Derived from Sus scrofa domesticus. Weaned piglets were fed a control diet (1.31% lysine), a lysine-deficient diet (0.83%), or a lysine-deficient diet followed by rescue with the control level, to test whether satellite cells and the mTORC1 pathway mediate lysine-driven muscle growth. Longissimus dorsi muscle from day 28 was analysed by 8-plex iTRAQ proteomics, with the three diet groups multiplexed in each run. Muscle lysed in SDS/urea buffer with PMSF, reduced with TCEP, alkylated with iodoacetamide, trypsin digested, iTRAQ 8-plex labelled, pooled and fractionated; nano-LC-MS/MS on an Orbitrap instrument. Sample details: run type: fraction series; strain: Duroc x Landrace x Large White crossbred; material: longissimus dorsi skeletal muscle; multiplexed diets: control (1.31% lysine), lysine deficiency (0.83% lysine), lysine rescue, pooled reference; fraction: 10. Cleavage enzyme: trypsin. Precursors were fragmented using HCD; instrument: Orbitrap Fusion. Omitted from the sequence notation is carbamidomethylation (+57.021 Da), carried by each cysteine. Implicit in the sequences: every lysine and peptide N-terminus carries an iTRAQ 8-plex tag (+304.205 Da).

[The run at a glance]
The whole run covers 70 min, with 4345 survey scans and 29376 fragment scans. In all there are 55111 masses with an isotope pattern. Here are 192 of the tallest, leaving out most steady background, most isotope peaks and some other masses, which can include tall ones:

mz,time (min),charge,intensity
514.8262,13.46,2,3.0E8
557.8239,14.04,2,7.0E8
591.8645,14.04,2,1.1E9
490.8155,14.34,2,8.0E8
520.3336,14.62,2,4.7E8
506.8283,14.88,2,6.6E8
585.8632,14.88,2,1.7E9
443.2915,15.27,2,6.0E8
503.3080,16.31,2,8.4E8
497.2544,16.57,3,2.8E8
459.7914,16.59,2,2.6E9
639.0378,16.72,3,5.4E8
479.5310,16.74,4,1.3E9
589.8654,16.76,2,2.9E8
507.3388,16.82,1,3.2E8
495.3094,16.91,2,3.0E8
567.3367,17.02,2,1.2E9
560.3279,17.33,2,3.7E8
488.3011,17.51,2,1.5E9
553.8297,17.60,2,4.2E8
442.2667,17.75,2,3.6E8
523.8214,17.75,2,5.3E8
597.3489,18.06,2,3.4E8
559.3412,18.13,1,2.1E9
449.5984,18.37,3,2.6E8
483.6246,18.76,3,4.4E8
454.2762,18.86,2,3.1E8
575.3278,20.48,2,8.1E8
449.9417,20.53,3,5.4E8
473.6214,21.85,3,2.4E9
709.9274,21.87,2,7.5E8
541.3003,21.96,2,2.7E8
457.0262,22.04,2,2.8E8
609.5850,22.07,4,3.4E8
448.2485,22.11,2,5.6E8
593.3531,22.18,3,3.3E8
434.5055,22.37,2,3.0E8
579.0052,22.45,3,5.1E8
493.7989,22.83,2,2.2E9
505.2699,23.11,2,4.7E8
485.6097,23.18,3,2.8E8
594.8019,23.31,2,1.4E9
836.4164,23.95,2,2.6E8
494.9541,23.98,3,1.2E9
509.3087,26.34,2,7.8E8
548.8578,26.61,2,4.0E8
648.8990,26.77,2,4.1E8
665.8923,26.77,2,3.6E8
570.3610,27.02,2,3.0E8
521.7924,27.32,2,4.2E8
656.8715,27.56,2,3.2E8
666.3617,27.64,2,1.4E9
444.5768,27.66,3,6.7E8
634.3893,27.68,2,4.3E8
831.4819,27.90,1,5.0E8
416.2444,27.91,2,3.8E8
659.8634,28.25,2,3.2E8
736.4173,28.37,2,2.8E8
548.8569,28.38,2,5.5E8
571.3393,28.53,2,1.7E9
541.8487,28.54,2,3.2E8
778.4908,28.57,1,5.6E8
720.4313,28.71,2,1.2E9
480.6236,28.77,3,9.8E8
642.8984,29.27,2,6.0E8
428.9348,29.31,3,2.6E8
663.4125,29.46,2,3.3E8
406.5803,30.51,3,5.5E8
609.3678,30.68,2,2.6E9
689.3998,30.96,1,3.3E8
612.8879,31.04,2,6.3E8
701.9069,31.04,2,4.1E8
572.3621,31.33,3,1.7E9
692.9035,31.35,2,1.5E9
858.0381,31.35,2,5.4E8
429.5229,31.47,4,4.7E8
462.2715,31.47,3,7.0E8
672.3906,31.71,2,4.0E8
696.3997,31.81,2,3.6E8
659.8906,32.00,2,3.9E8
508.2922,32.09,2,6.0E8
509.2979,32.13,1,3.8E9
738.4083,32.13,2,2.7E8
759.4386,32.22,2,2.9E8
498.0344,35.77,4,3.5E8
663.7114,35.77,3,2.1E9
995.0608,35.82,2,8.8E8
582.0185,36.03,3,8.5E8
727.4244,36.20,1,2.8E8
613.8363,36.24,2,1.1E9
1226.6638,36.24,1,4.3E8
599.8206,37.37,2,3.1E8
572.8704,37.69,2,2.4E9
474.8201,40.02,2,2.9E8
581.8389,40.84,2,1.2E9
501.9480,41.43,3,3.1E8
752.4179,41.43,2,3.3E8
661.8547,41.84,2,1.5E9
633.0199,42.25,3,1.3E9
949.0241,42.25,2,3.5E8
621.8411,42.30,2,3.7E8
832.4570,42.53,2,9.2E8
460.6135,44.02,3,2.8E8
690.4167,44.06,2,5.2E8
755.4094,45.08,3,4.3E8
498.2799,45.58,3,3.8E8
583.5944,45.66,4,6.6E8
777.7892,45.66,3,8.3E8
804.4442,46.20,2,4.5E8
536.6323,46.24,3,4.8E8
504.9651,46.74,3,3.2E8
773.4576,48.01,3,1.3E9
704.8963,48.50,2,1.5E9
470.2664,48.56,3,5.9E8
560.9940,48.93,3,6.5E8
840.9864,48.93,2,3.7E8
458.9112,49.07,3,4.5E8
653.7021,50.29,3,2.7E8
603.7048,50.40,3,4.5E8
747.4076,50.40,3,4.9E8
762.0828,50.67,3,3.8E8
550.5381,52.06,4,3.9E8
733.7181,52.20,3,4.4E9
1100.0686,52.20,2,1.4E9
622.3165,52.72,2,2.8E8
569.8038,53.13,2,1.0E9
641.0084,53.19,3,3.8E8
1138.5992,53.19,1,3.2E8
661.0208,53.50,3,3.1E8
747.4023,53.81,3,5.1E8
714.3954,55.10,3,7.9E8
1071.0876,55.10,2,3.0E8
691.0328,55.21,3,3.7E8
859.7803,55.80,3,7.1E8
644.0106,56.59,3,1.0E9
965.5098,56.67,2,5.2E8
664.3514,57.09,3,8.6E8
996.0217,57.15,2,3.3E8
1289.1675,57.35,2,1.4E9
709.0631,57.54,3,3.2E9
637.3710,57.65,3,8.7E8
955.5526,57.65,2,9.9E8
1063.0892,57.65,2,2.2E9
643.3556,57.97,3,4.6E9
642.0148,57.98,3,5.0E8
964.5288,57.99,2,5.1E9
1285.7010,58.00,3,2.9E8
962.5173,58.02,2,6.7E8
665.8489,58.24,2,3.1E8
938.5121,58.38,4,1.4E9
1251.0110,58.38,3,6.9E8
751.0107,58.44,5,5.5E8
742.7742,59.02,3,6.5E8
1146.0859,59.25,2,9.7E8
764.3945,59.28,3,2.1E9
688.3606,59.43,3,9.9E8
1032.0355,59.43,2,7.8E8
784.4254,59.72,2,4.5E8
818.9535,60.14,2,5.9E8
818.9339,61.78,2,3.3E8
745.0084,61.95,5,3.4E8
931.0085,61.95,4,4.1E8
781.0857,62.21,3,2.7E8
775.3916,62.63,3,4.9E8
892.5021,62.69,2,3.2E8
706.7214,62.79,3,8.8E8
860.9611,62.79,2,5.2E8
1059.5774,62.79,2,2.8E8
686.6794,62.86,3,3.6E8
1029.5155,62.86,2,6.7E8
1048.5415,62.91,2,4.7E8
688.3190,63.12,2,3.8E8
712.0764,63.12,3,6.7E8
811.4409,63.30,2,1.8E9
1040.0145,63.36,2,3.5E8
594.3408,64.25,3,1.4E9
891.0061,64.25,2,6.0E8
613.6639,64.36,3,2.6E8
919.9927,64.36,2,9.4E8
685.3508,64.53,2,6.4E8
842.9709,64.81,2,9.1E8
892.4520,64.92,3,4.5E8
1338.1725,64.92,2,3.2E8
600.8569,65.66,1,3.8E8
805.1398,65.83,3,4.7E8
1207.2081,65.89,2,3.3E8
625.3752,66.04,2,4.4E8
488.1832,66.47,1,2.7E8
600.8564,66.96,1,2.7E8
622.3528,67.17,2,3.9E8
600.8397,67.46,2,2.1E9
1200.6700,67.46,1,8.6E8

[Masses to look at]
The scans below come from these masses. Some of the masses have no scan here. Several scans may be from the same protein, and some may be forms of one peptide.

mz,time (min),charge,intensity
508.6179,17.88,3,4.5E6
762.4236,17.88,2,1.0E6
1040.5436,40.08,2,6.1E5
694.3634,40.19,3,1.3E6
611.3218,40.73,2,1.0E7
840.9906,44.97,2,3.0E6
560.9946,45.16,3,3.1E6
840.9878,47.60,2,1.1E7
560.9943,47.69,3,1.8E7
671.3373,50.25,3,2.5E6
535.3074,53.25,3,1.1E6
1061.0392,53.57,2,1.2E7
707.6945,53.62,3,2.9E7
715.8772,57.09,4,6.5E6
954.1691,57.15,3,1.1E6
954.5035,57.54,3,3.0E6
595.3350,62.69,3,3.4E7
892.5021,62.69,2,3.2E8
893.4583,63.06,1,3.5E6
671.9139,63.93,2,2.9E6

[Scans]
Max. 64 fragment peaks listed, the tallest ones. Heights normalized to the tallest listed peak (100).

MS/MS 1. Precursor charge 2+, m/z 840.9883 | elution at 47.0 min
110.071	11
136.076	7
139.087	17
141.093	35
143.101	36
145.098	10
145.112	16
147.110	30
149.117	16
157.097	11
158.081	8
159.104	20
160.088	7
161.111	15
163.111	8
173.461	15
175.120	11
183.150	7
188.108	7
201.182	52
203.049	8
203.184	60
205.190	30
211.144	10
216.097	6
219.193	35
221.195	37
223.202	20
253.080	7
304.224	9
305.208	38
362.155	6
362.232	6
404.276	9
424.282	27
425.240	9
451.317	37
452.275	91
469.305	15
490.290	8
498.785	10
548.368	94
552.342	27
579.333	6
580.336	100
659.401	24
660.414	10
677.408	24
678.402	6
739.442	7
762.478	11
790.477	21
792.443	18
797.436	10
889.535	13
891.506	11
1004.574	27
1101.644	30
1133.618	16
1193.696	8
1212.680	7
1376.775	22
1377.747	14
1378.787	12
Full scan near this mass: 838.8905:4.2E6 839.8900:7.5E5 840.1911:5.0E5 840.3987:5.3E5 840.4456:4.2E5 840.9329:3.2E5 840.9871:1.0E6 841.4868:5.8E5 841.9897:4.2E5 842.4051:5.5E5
Ions assigned:
y1	451.317
y2	548.368
y3	677.408
y4	792.443
y5	891.506
y7	1101.644
b1	452.275
b2	580.336
b4	790.477
b5	889.535
b6	1004.574
b7	1133.618
y3-H2O	659.401
b8-H2O	1212.680
a1	424.282
a2	552.342
a4	762.478
PL-CO internal	183.150
PL internal	211.144
PLVD internal	425.240
Assignment: FQPLVDEPK
Conf.: very strong
From: Albumin (ALB, P08835)

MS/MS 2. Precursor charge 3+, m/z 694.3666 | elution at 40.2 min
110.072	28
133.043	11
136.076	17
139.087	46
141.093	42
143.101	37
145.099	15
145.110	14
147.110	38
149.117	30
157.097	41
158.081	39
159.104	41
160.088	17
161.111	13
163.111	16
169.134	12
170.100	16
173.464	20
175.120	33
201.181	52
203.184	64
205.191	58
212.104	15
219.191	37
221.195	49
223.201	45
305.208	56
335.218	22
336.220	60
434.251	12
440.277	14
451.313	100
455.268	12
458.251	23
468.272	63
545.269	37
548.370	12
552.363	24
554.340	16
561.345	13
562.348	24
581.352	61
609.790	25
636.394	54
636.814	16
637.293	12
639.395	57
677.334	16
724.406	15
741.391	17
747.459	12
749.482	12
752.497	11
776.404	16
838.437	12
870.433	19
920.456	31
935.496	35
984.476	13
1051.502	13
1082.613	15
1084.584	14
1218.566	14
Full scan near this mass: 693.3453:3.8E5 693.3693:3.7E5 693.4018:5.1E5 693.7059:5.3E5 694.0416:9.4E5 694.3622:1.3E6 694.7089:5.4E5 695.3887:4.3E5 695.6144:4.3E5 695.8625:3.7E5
Ions assigned:
y1	451.313
y2	552.363
y3	639.395
y4	752.497
b1	468.272
b2	581.352
b3	741.391
b4	870.433
b5	984.476
a1	440.277
Imm-C(cam)	133.043
Imm-Y	136.076
Assignment: YICENQDTISTK isolated at M+1
Conf.: very strong
From: Albumin (ALB, P08835)

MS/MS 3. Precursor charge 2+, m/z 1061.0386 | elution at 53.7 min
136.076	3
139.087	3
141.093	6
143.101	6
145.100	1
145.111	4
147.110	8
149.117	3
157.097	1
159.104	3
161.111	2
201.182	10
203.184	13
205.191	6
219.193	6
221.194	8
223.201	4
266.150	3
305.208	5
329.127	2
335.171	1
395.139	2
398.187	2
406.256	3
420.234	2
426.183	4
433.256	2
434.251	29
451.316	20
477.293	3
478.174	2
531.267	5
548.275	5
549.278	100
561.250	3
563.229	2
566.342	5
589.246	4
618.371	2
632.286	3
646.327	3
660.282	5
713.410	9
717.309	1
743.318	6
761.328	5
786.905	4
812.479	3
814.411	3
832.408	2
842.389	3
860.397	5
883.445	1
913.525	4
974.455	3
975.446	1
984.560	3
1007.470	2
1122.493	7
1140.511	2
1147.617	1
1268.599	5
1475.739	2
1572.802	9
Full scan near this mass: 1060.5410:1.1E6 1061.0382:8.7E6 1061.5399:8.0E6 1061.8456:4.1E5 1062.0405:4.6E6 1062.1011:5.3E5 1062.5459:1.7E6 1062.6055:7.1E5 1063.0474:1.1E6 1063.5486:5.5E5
Ions assigned:
y1	451.316
y2	566.342
y3	713.410
y4	812.479
y5	913.525
y6	984.560
y7	1147.617
y10	1475.739
y11	1572.802
y11^2+	786.905
b1	434.251
b2	549.278
b3	646.327
b5	814.411
b6	974.455
b2-H2O	531.267
a1	406.256
PPA internal	266.150
PAC internal	329.127
ACY internal	395.139
PACYA internal	563.229
PPACYA internal	660.282
Imm-Y	136.076
Assignment: EDPPACYATVFDK
Conf.: very strong
From: Albumin (ALB, P08835)

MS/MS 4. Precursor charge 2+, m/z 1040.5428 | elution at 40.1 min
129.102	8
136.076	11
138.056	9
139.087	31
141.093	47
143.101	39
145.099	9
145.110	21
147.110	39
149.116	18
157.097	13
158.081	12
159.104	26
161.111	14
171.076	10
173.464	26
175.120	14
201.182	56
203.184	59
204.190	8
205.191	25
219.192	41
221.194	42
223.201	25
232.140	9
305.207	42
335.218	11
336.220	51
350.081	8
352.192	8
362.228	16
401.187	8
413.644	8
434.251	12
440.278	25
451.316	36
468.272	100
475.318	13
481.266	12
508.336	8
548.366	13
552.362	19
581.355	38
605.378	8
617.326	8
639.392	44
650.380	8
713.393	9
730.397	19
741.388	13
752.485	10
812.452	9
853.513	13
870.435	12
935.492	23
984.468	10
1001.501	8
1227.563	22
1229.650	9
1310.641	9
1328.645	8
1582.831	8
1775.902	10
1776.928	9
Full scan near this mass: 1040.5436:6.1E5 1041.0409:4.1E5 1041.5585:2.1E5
Ions assigned:
y1	451.316
y2	552.362
y3	639.392
y4	752.485
y5	853.513
b1	468.272
b2	581.355
b3	741.388
b4	870.435
b5	984.468
b7	1227.563
a1	440.278
a3	713.393
Imm-Y	136.076
Assignment: YICENQDTISTK
Conf.: very strong
From: Albumin (ALB, P08835)

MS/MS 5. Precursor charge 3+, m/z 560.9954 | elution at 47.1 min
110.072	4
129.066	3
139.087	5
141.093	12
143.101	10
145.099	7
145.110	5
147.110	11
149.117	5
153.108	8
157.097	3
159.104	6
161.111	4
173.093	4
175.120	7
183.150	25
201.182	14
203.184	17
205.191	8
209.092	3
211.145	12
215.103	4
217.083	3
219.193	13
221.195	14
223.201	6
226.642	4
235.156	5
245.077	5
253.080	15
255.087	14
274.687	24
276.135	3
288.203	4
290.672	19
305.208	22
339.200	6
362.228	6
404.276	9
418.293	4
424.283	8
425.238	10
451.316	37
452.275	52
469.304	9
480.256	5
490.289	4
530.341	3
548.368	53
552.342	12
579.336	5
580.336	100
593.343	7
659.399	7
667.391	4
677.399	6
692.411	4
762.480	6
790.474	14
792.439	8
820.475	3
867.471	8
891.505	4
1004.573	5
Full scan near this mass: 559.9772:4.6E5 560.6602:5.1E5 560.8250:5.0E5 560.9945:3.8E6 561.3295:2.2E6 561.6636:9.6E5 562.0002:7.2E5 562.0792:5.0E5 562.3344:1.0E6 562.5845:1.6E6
Same neutral mass as scan 1, in a different charge state and at about the same time. The peaks in common include scan 1's b1, b2, b4, b6, y1, y2, y4 and y5.
Ions assigned:
y1	451.316
y2	548.368
y2^2+	274.687
y4	792.439
y5	891.505
b1	452.275
b2	580.336
b3	677.399
b4	790.474
b6	1004.573
y3-H2O	659.399
a1	424.283
a2	552.342
a4	762.480
PL-CO internal	183.150
PL internal	211.145
VD internal	215.103
DE-CO internal	217.083
DE internal	245.077
QPL internal	339.200
PLVD internal	425.238
Assignment: FQPLVDEPK
Conf.: very strong
From: Albumin (ALB, P08835)

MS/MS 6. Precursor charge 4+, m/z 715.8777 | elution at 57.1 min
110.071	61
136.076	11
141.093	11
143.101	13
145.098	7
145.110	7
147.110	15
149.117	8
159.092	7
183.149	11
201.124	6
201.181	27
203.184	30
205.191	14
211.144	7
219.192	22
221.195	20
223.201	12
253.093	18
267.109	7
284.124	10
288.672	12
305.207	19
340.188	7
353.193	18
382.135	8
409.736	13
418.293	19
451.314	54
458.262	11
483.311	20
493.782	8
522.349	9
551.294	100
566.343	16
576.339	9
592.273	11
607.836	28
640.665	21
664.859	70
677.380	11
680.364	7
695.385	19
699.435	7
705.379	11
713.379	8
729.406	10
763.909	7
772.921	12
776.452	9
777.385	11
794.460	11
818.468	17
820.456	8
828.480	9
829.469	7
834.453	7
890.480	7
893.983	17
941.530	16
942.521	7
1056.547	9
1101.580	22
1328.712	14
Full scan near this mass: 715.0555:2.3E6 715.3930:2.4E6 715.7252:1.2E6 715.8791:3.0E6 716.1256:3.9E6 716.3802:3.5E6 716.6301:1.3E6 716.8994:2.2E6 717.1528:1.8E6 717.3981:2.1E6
Ions assigned:
y1	451.314
y2	566.343
y3	695.385
y4	794.460
y5	941.530
y6	1056.547
b2	576.339
b2^2+	288.672
b3	705.379
b3^2+	353.193
b4	818.468
b4^2+	409.736
b5^2+	458.262
b6^2+	493.782
b7	1101.580
b7^2+	551.294
b8^2+	607.836
b9	1328.712
b9^2+	664.859
b10^2+	713.379
b12^2+	834.453
b14^3+	640.665
y4-H2O	776.452
b13-H2O^2+	893.983
a3	677.380
LP-CO internal	183.149
LP internal	211.144
HD internal	253.093
EH internal	267.109
PAD internal	284.124
ELP internal	340.188
EHD internal	382.135
PLEHD internal	592.273
Imm-H	110.071
Assignment: RDELPADLNPLEHDFVEDK
Conf.: very strong
From: Albumin (ALB, P08835)

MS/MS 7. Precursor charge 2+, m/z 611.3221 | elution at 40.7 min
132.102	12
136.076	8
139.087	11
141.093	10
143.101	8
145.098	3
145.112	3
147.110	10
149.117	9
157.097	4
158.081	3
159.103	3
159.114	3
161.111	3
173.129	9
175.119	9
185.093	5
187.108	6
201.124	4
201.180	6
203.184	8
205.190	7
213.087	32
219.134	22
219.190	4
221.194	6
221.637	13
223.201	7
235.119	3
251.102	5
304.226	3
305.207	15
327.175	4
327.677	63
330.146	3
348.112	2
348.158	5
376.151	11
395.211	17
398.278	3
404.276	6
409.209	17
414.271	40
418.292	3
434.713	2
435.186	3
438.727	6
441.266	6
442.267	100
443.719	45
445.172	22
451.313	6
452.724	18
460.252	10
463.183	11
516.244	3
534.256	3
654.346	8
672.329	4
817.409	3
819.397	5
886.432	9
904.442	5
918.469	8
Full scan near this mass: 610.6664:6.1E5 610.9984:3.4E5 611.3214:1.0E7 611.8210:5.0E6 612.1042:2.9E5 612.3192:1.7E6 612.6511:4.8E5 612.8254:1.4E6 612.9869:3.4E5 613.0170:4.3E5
Ions assigned:
y1	132.102
y2	219.134
b1	442.267
b3	654.346
b4	817.409
b4^2+	409.209
b5	904.442
b5^2+	452.724
y2-H2O	201.124
b5-H2O	886.432
b5-H2O^2+	443.719
a1	414.271
SV-CO internal	159.114
PD-CO internal	185.093
SV internal	187.108
PD internal	213.087
YS internal	251.102
PDY internal	376.151
PDYS internal	463.183
Imm-Y	136.076
Assignment: HPDYSVSL
Conf.: very strong
From: Albumin (ALB, P08835)

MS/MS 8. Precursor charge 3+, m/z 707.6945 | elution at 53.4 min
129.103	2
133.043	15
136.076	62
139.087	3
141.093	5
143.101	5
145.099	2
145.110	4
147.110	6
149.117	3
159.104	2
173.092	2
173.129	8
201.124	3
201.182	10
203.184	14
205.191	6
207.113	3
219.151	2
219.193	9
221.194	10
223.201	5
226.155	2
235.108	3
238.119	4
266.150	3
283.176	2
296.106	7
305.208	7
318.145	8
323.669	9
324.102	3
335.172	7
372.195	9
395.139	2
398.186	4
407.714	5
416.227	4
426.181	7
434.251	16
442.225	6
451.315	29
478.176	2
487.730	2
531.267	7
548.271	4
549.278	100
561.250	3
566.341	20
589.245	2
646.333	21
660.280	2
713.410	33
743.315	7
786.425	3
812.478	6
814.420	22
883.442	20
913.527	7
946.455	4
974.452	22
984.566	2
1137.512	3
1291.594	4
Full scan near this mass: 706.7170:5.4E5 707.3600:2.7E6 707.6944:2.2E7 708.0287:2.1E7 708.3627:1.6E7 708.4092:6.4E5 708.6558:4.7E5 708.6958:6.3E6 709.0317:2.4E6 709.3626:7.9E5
Same neutral mass as scan 3, in a different charge state and at about the same time. Shared peaks include that scan's b5, b6, y1, y2, y3, y4, y5 and y6.
Ions assigned:
y1	451.315
y2	566.341
y3	713.410
y4	812.478
y5	913.527
y6	984.566
b1	434.251
b2	549.278
b3	646.333
b5	814.420
b6	974.452
b7	1137.512
b2-H2O	531.267
b9-H2O	1291.594
a5	786.425
a6	946.455
AT internal	173.092
TV-CO internal	173.129
TV internal	201.124
YA-CO internal	207.113
YA internal	235.108
PPA internal	266.150
CY-CO internal	296.106
CY internal	324.102
ACY internal	395.139
PPAC internal	426.181
PPACY internal	589.245
PPACYA internal	660.280
Imm-C(cam)	133.043
Imm-Y	136.076
Assignment: EDPPACYATVFDK
Conf.: very strong
From: Albumin (ALB, P08835)

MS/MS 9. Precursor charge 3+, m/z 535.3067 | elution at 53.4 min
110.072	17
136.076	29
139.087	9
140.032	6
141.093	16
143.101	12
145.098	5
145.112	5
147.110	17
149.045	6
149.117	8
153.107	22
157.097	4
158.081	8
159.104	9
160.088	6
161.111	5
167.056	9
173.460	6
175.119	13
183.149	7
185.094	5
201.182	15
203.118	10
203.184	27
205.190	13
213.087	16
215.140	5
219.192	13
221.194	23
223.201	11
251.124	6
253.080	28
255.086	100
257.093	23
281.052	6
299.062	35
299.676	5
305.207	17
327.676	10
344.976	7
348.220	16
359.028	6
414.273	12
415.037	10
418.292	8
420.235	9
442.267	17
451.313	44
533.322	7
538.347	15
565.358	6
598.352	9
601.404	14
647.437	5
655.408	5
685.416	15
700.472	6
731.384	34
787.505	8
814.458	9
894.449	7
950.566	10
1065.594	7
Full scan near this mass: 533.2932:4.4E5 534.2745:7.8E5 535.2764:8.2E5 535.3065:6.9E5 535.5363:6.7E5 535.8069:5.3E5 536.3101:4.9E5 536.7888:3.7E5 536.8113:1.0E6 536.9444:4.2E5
Ions assigned:
y1	175.119
y5	601.404
y6	700.472
y7	787.505
y8	950.566
y9	1065.594
b1	442.267
b3^2+	327.676
a1	414.273
Imm-H	110.072
Imm-Y	136.076
Assignment: HPDYSVSLLLR
Conf.: very strong
From: Albumin (ALB, P08835)

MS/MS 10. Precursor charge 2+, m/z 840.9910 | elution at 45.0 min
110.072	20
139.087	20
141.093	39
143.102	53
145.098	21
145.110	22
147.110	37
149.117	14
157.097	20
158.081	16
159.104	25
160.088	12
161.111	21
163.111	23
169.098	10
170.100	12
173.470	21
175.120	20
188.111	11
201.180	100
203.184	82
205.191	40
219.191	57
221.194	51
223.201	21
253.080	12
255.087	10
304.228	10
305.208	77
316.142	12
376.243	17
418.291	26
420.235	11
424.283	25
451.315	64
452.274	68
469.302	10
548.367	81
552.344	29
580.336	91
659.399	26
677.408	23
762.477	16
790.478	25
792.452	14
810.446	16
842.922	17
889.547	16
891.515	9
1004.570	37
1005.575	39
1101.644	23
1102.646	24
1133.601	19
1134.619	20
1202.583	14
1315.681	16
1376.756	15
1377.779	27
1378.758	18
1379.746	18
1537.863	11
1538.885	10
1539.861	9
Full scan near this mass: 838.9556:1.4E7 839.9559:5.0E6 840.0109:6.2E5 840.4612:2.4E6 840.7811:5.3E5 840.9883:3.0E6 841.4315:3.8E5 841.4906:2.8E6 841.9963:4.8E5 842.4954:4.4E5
Same neutral mass as scan 5, in a different charge state, but 2 min earlier. Shared peaks include scan 5's b1, b2, b4, b6, y1, y2, y4 and y5.
Ions assigned:
y1	451.315
y2	548.367
y3	677.408
y4	792.452
y5	891.515
y7	1101.644
b1	452.274
b2	580.336
b4	790.478
b5	889.547
b6	1004.570
b7	1133.601
y3-H2O	659.399
a1	424.283
a2	552.344
a4	762.477
b6 iso1	1005.575
y7 iso1	1102.646
Assignment: FQPLVDEPK
Conf.: very strong
From: Albumin (ALB, P08835)

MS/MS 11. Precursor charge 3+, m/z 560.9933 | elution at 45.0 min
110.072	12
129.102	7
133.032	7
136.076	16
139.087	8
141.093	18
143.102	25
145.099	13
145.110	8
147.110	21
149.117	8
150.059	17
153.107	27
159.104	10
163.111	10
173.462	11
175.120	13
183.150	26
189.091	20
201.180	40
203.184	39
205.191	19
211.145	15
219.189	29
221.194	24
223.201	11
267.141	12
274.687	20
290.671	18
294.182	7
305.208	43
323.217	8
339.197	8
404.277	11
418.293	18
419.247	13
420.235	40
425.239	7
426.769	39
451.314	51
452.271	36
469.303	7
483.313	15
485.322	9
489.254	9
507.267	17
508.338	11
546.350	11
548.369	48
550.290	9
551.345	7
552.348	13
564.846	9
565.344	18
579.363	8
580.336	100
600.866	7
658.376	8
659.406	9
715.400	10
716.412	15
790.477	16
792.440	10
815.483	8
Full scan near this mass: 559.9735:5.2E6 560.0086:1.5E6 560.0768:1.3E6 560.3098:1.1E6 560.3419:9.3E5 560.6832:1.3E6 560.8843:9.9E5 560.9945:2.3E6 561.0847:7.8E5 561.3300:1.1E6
Same neutral mass as scan 1, in a different charge state, but 2 min earlier. Recurring here: scan 1's b1, b2, b4, y1, y2 and y4.
Ions assigned:
y1	451.314
y2	548.369
y2^2+	274.687
y4	792.440
b1	452.271
b2	580.336
b4	790.477
y3-H2O	659.406
a2	552.348
PLVD internal	425.239
Assignment: FQPLVDEPK
Conf.: very strong
From: Albumin (ALB, P08835)

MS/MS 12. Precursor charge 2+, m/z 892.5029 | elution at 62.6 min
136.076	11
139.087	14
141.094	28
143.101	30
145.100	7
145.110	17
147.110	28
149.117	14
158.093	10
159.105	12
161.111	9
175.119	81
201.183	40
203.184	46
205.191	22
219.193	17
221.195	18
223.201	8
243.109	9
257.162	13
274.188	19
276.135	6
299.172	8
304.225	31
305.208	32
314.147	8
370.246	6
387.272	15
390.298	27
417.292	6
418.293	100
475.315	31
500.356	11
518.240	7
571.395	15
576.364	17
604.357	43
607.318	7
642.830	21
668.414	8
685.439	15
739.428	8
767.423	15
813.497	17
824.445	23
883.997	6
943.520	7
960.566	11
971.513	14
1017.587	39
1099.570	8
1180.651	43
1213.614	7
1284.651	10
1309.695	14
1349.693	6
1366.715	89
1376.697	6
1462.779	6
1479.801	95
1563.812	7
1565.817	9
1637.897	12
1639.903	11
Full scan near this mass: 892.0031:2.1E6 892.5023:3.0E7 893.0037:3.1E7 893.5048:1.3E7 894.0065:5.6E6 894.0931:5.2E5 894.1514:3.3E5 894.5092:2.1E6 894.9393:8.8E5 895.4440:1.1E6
Ions assigned:
y1	175.119
y2	274.188
y3	387.272
y4	500.356
y5	571.395
y6	685.439
y7	813.497
y8	960.566
y9	1017.587
y10	1180.651
y11	1309.695
y12	1366.715
b1	418.293
b2	475.315
b3	604.357
b4	767.423
b5	824.445
b6	971.513
b7	1099.570
b8	1213.614
b9	1284.651
y1-NH3	158.093
y2-NH3	257.162
y3-NH3	370.246
y6-NH3	668.414
y12-NH3	1349.693
a1	390.298
a3	576.364
a4	739.428
a6	943.520
precursor-NH3^2+	883.997
QN internal	243.109
FQ internal	276.135
NAL internal	299.172
QNA internal	314.147
Imm-Y	136.076
Assignment: LGEYGFQNALIVR
Conf.: very strong
From: Albumin (ALB, P08835)

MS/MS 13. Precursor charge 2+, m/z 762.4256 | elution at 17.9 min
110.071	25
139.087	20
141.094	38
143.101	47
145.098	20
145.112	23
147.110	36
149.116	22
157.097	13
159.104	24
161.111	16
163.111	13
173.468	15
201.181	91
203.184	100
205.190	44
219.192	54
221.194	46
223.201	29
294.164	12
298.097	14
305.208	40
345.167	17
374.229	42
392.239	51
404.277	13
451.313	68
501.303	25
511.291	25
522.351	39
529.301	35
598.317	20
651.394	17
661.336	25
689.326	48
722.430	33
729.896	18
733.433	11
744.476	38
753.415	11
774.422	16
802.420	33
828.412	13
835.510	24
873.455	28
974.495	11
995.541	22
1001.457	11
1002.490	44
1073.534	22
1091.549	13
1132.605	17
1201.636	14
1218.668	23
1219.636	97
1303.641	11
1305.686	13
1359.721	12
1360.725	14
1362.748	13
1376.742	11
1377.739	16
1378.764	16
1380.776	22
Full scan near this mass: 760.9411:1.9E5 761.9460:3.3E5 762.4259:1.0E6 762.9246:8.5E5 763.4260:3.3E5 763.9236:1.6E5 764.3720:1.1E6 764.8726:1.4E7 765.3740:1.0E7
Ions assigned:
y1	451.313
y2	522.351
y3	651.394
y4	722.430
y5	835.510
y6	995.541
y7	1132.605
b1	392.239
b2	529.301
b3	689.326
b4	802.420
b5	873.455
b6	1002.490
b7	1073.534
b2-H2O	511.291
a2	501.303
a3	661.336
a4	774.422
a6	974.495
precursor-H2O^2+	753.415
Imm-H	110.071
cleaved tag	305.208
Assignment: SHCIAEAK
Conf.: very strong
From: Albumin (ALB, P08835)

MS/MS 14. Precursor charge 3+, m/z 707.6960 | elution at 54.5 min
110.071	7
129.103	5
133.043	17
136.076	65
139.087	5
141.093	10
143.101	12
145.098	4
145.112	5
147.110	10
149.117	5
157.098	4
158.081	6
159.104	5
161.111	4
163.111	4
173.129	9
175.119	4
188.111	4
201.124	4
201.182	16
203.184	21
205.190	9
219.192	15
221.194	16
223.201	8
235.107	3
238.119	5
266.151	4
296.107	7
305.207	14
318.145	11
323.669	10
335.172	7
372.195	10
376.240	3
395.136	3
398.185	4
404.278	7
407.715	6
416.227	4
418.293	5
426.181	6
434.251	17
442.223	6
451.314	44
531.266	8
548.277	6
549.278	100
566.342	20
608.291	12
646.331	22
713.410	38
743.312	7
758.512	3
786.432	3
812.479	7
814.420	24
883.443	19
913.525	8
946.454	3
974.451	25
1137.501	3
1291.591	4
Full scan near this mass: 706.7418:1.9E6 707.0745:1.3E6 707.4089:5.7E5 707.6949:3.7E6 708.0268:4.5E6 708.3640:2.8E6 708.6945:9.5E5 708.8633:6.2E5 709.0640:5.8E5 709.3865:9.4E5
Same neutral mass as scan 3, at another charge. Shared peaks include scan 3's b3, b5, b6, y1, y2, y3, y4 and y5.
Ions assigned:
y1	451.314
y2	566.342
y3	713.410
y4	812.479
y5	913.525
b1	434.251
b2	549.278
b3	646.331
b5	814.420
b6	974.451
b7	1137.501
b2-H2O	531.266
b9-H2O	1291.591
a6	946.454
TV-CO internal	173.129
TV internal	201.124
YA internal	235.107
PPA internal	266.151
ACY internal	395.136
PPAC internal	426.181
Imm-C(cam)	133.043
Imm-Y	136.076
Assignment: EDPPACYATVFDK
Conf.: very strong
From: Albumin (ALB, P08835)

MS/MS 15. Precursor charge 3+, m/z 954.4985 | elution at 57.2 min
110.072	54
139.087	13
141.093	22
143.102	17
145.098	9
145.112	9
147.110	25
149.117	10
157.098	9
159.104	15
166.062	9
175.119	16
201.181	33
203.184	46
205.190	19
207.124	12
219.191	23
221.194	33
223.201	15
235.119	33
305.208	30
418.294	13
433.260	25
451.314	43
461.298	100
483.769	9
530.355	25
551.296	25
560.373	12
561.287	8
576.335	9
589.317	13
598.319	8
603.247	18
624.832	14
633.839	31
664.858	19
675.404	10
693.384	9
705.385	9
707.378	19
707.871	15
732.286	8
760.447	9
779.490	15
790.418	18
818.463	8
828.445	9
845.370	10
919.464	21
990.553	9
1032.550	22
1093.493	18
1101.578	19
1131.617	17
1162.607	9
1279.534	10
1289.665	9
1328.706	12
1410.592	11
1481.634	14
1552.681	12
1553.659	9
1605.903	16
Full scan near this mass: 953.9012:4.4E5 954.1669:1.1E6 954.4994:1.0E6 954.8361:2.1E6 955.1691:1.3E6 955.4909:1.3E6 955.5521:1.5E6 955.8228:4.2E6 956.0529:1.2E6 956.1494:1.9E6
Ions assigned:
y1	451.314
b2	576.335
b3	705.385
b4	818.463
b7	1101.578
b7^2+	551.296
b9	1328.706
b9^2+	664.858
Imm-H	110.072
Assignment: RDELPADLNPLEHDFVEDK isolated at M+1
Conf.: moderate
From: Albumin (ALB, P08835), if the peptide is right

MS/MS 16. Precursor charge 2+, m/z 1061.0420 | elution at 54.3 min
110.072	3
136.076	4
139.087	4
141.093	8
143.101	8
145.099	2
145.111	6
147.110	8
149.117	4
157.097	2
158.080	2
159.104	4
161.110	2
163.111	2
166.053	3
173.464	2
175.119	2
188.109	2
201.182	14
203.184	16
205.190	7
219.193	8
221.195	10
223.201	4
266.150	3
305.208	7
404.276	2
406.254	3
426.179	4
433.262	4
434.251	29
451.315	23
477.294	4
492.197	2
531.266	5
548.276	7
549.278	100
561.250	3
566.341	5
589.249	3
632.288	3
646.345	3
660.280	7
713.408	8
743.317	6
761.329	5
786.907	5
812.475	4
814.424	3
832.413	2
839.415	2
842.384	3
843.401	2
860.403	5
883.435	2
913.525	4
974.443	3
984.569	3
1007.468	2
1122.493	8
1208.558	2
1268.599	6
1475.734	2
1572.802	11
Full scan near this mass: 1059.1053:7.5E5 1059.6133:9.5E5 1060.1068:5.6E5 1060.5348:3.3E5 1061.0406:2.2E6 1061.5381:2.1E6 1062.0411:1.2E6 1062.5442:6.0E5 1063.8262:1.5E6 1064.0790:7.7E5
Same neutral mass as scan 14, at another charge and at about the same time. Shared peaks include scan 14's b3, b5, b6, y1, y2, y3, y4 and y5.
Ions assigned:
y1	451.315
y2	566.341
y3	713.408
y4	812.475
y5	913.525
y6	984.569
y10	1475.734
y11	1572.802
y11^2+	786.907
b1	434.251
b2	549.278
b3	646.345
b5	814.424
b6	974.443
b8	1208.558
b2-H2O	531.266
a1	406.254
PPA internal	266.150
PPAC internal	426.179
PPACYA internal	660.280
Imm-Y	136.076
cleaved tag	305.208
Assignment: EDPPACYATVFDK
Conf.: very strong
From: Albumin (ALB, P08835)

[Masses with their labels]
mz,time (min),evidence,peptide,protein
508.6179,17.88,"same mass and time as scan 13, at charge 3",SHCIAEAK,ALB
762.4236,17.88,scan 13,SHCIAEAK,ALB
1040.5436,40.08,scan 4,YICENQDTISTK,ALB
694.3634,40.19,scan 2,YICENQDTISTK isolated at M+1,ALB
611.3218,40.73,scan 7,HPDYSVSL,ALB
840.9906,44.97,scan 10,FQPLVDEPK,ALB
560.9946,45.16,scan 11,FQPLVDEPK,ALB
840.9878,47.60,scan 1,FQPLVDEPK,ALB
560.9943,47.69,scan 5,FQPLVDEPK,ALB
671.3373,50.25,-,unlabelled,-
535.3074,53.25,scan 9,HPDYSVSLLLR,ALB
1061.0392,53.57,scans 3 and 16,EDPPACYATVFDK,ALB
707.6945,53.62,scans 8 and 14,EDPPACYATVFDK,ALB
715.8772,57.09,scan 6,RDELPADLNPLEHDFVEDK,ALB
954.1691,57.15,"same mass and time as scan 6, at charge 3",RDELPADLNPLEHDFVEDK,ALB
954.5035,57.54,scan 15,RDELPADLNPLEHDFVEDK isolated at M+1 (uncertain),"ALB, if the peptide is right"
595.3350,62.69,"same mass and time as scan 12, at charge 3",LGEYGFQNALIVR,ALB
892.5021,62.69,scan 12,LGEYGFQNALIVR,ALB
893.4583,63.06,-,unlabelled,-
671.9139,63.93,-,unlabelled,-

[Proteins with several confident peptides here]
- Scans 1, 2, 3, 4, 5, 6, 7, 8, 9, 10, 11, 12, 13, 14 and 16: 8 peptides of Albumin (ALB, P08835). These scans cover residues 286-297, 310-336, 361-371, 387-408 and 421-433 of its 607 residues. Scan 15 may belong here too.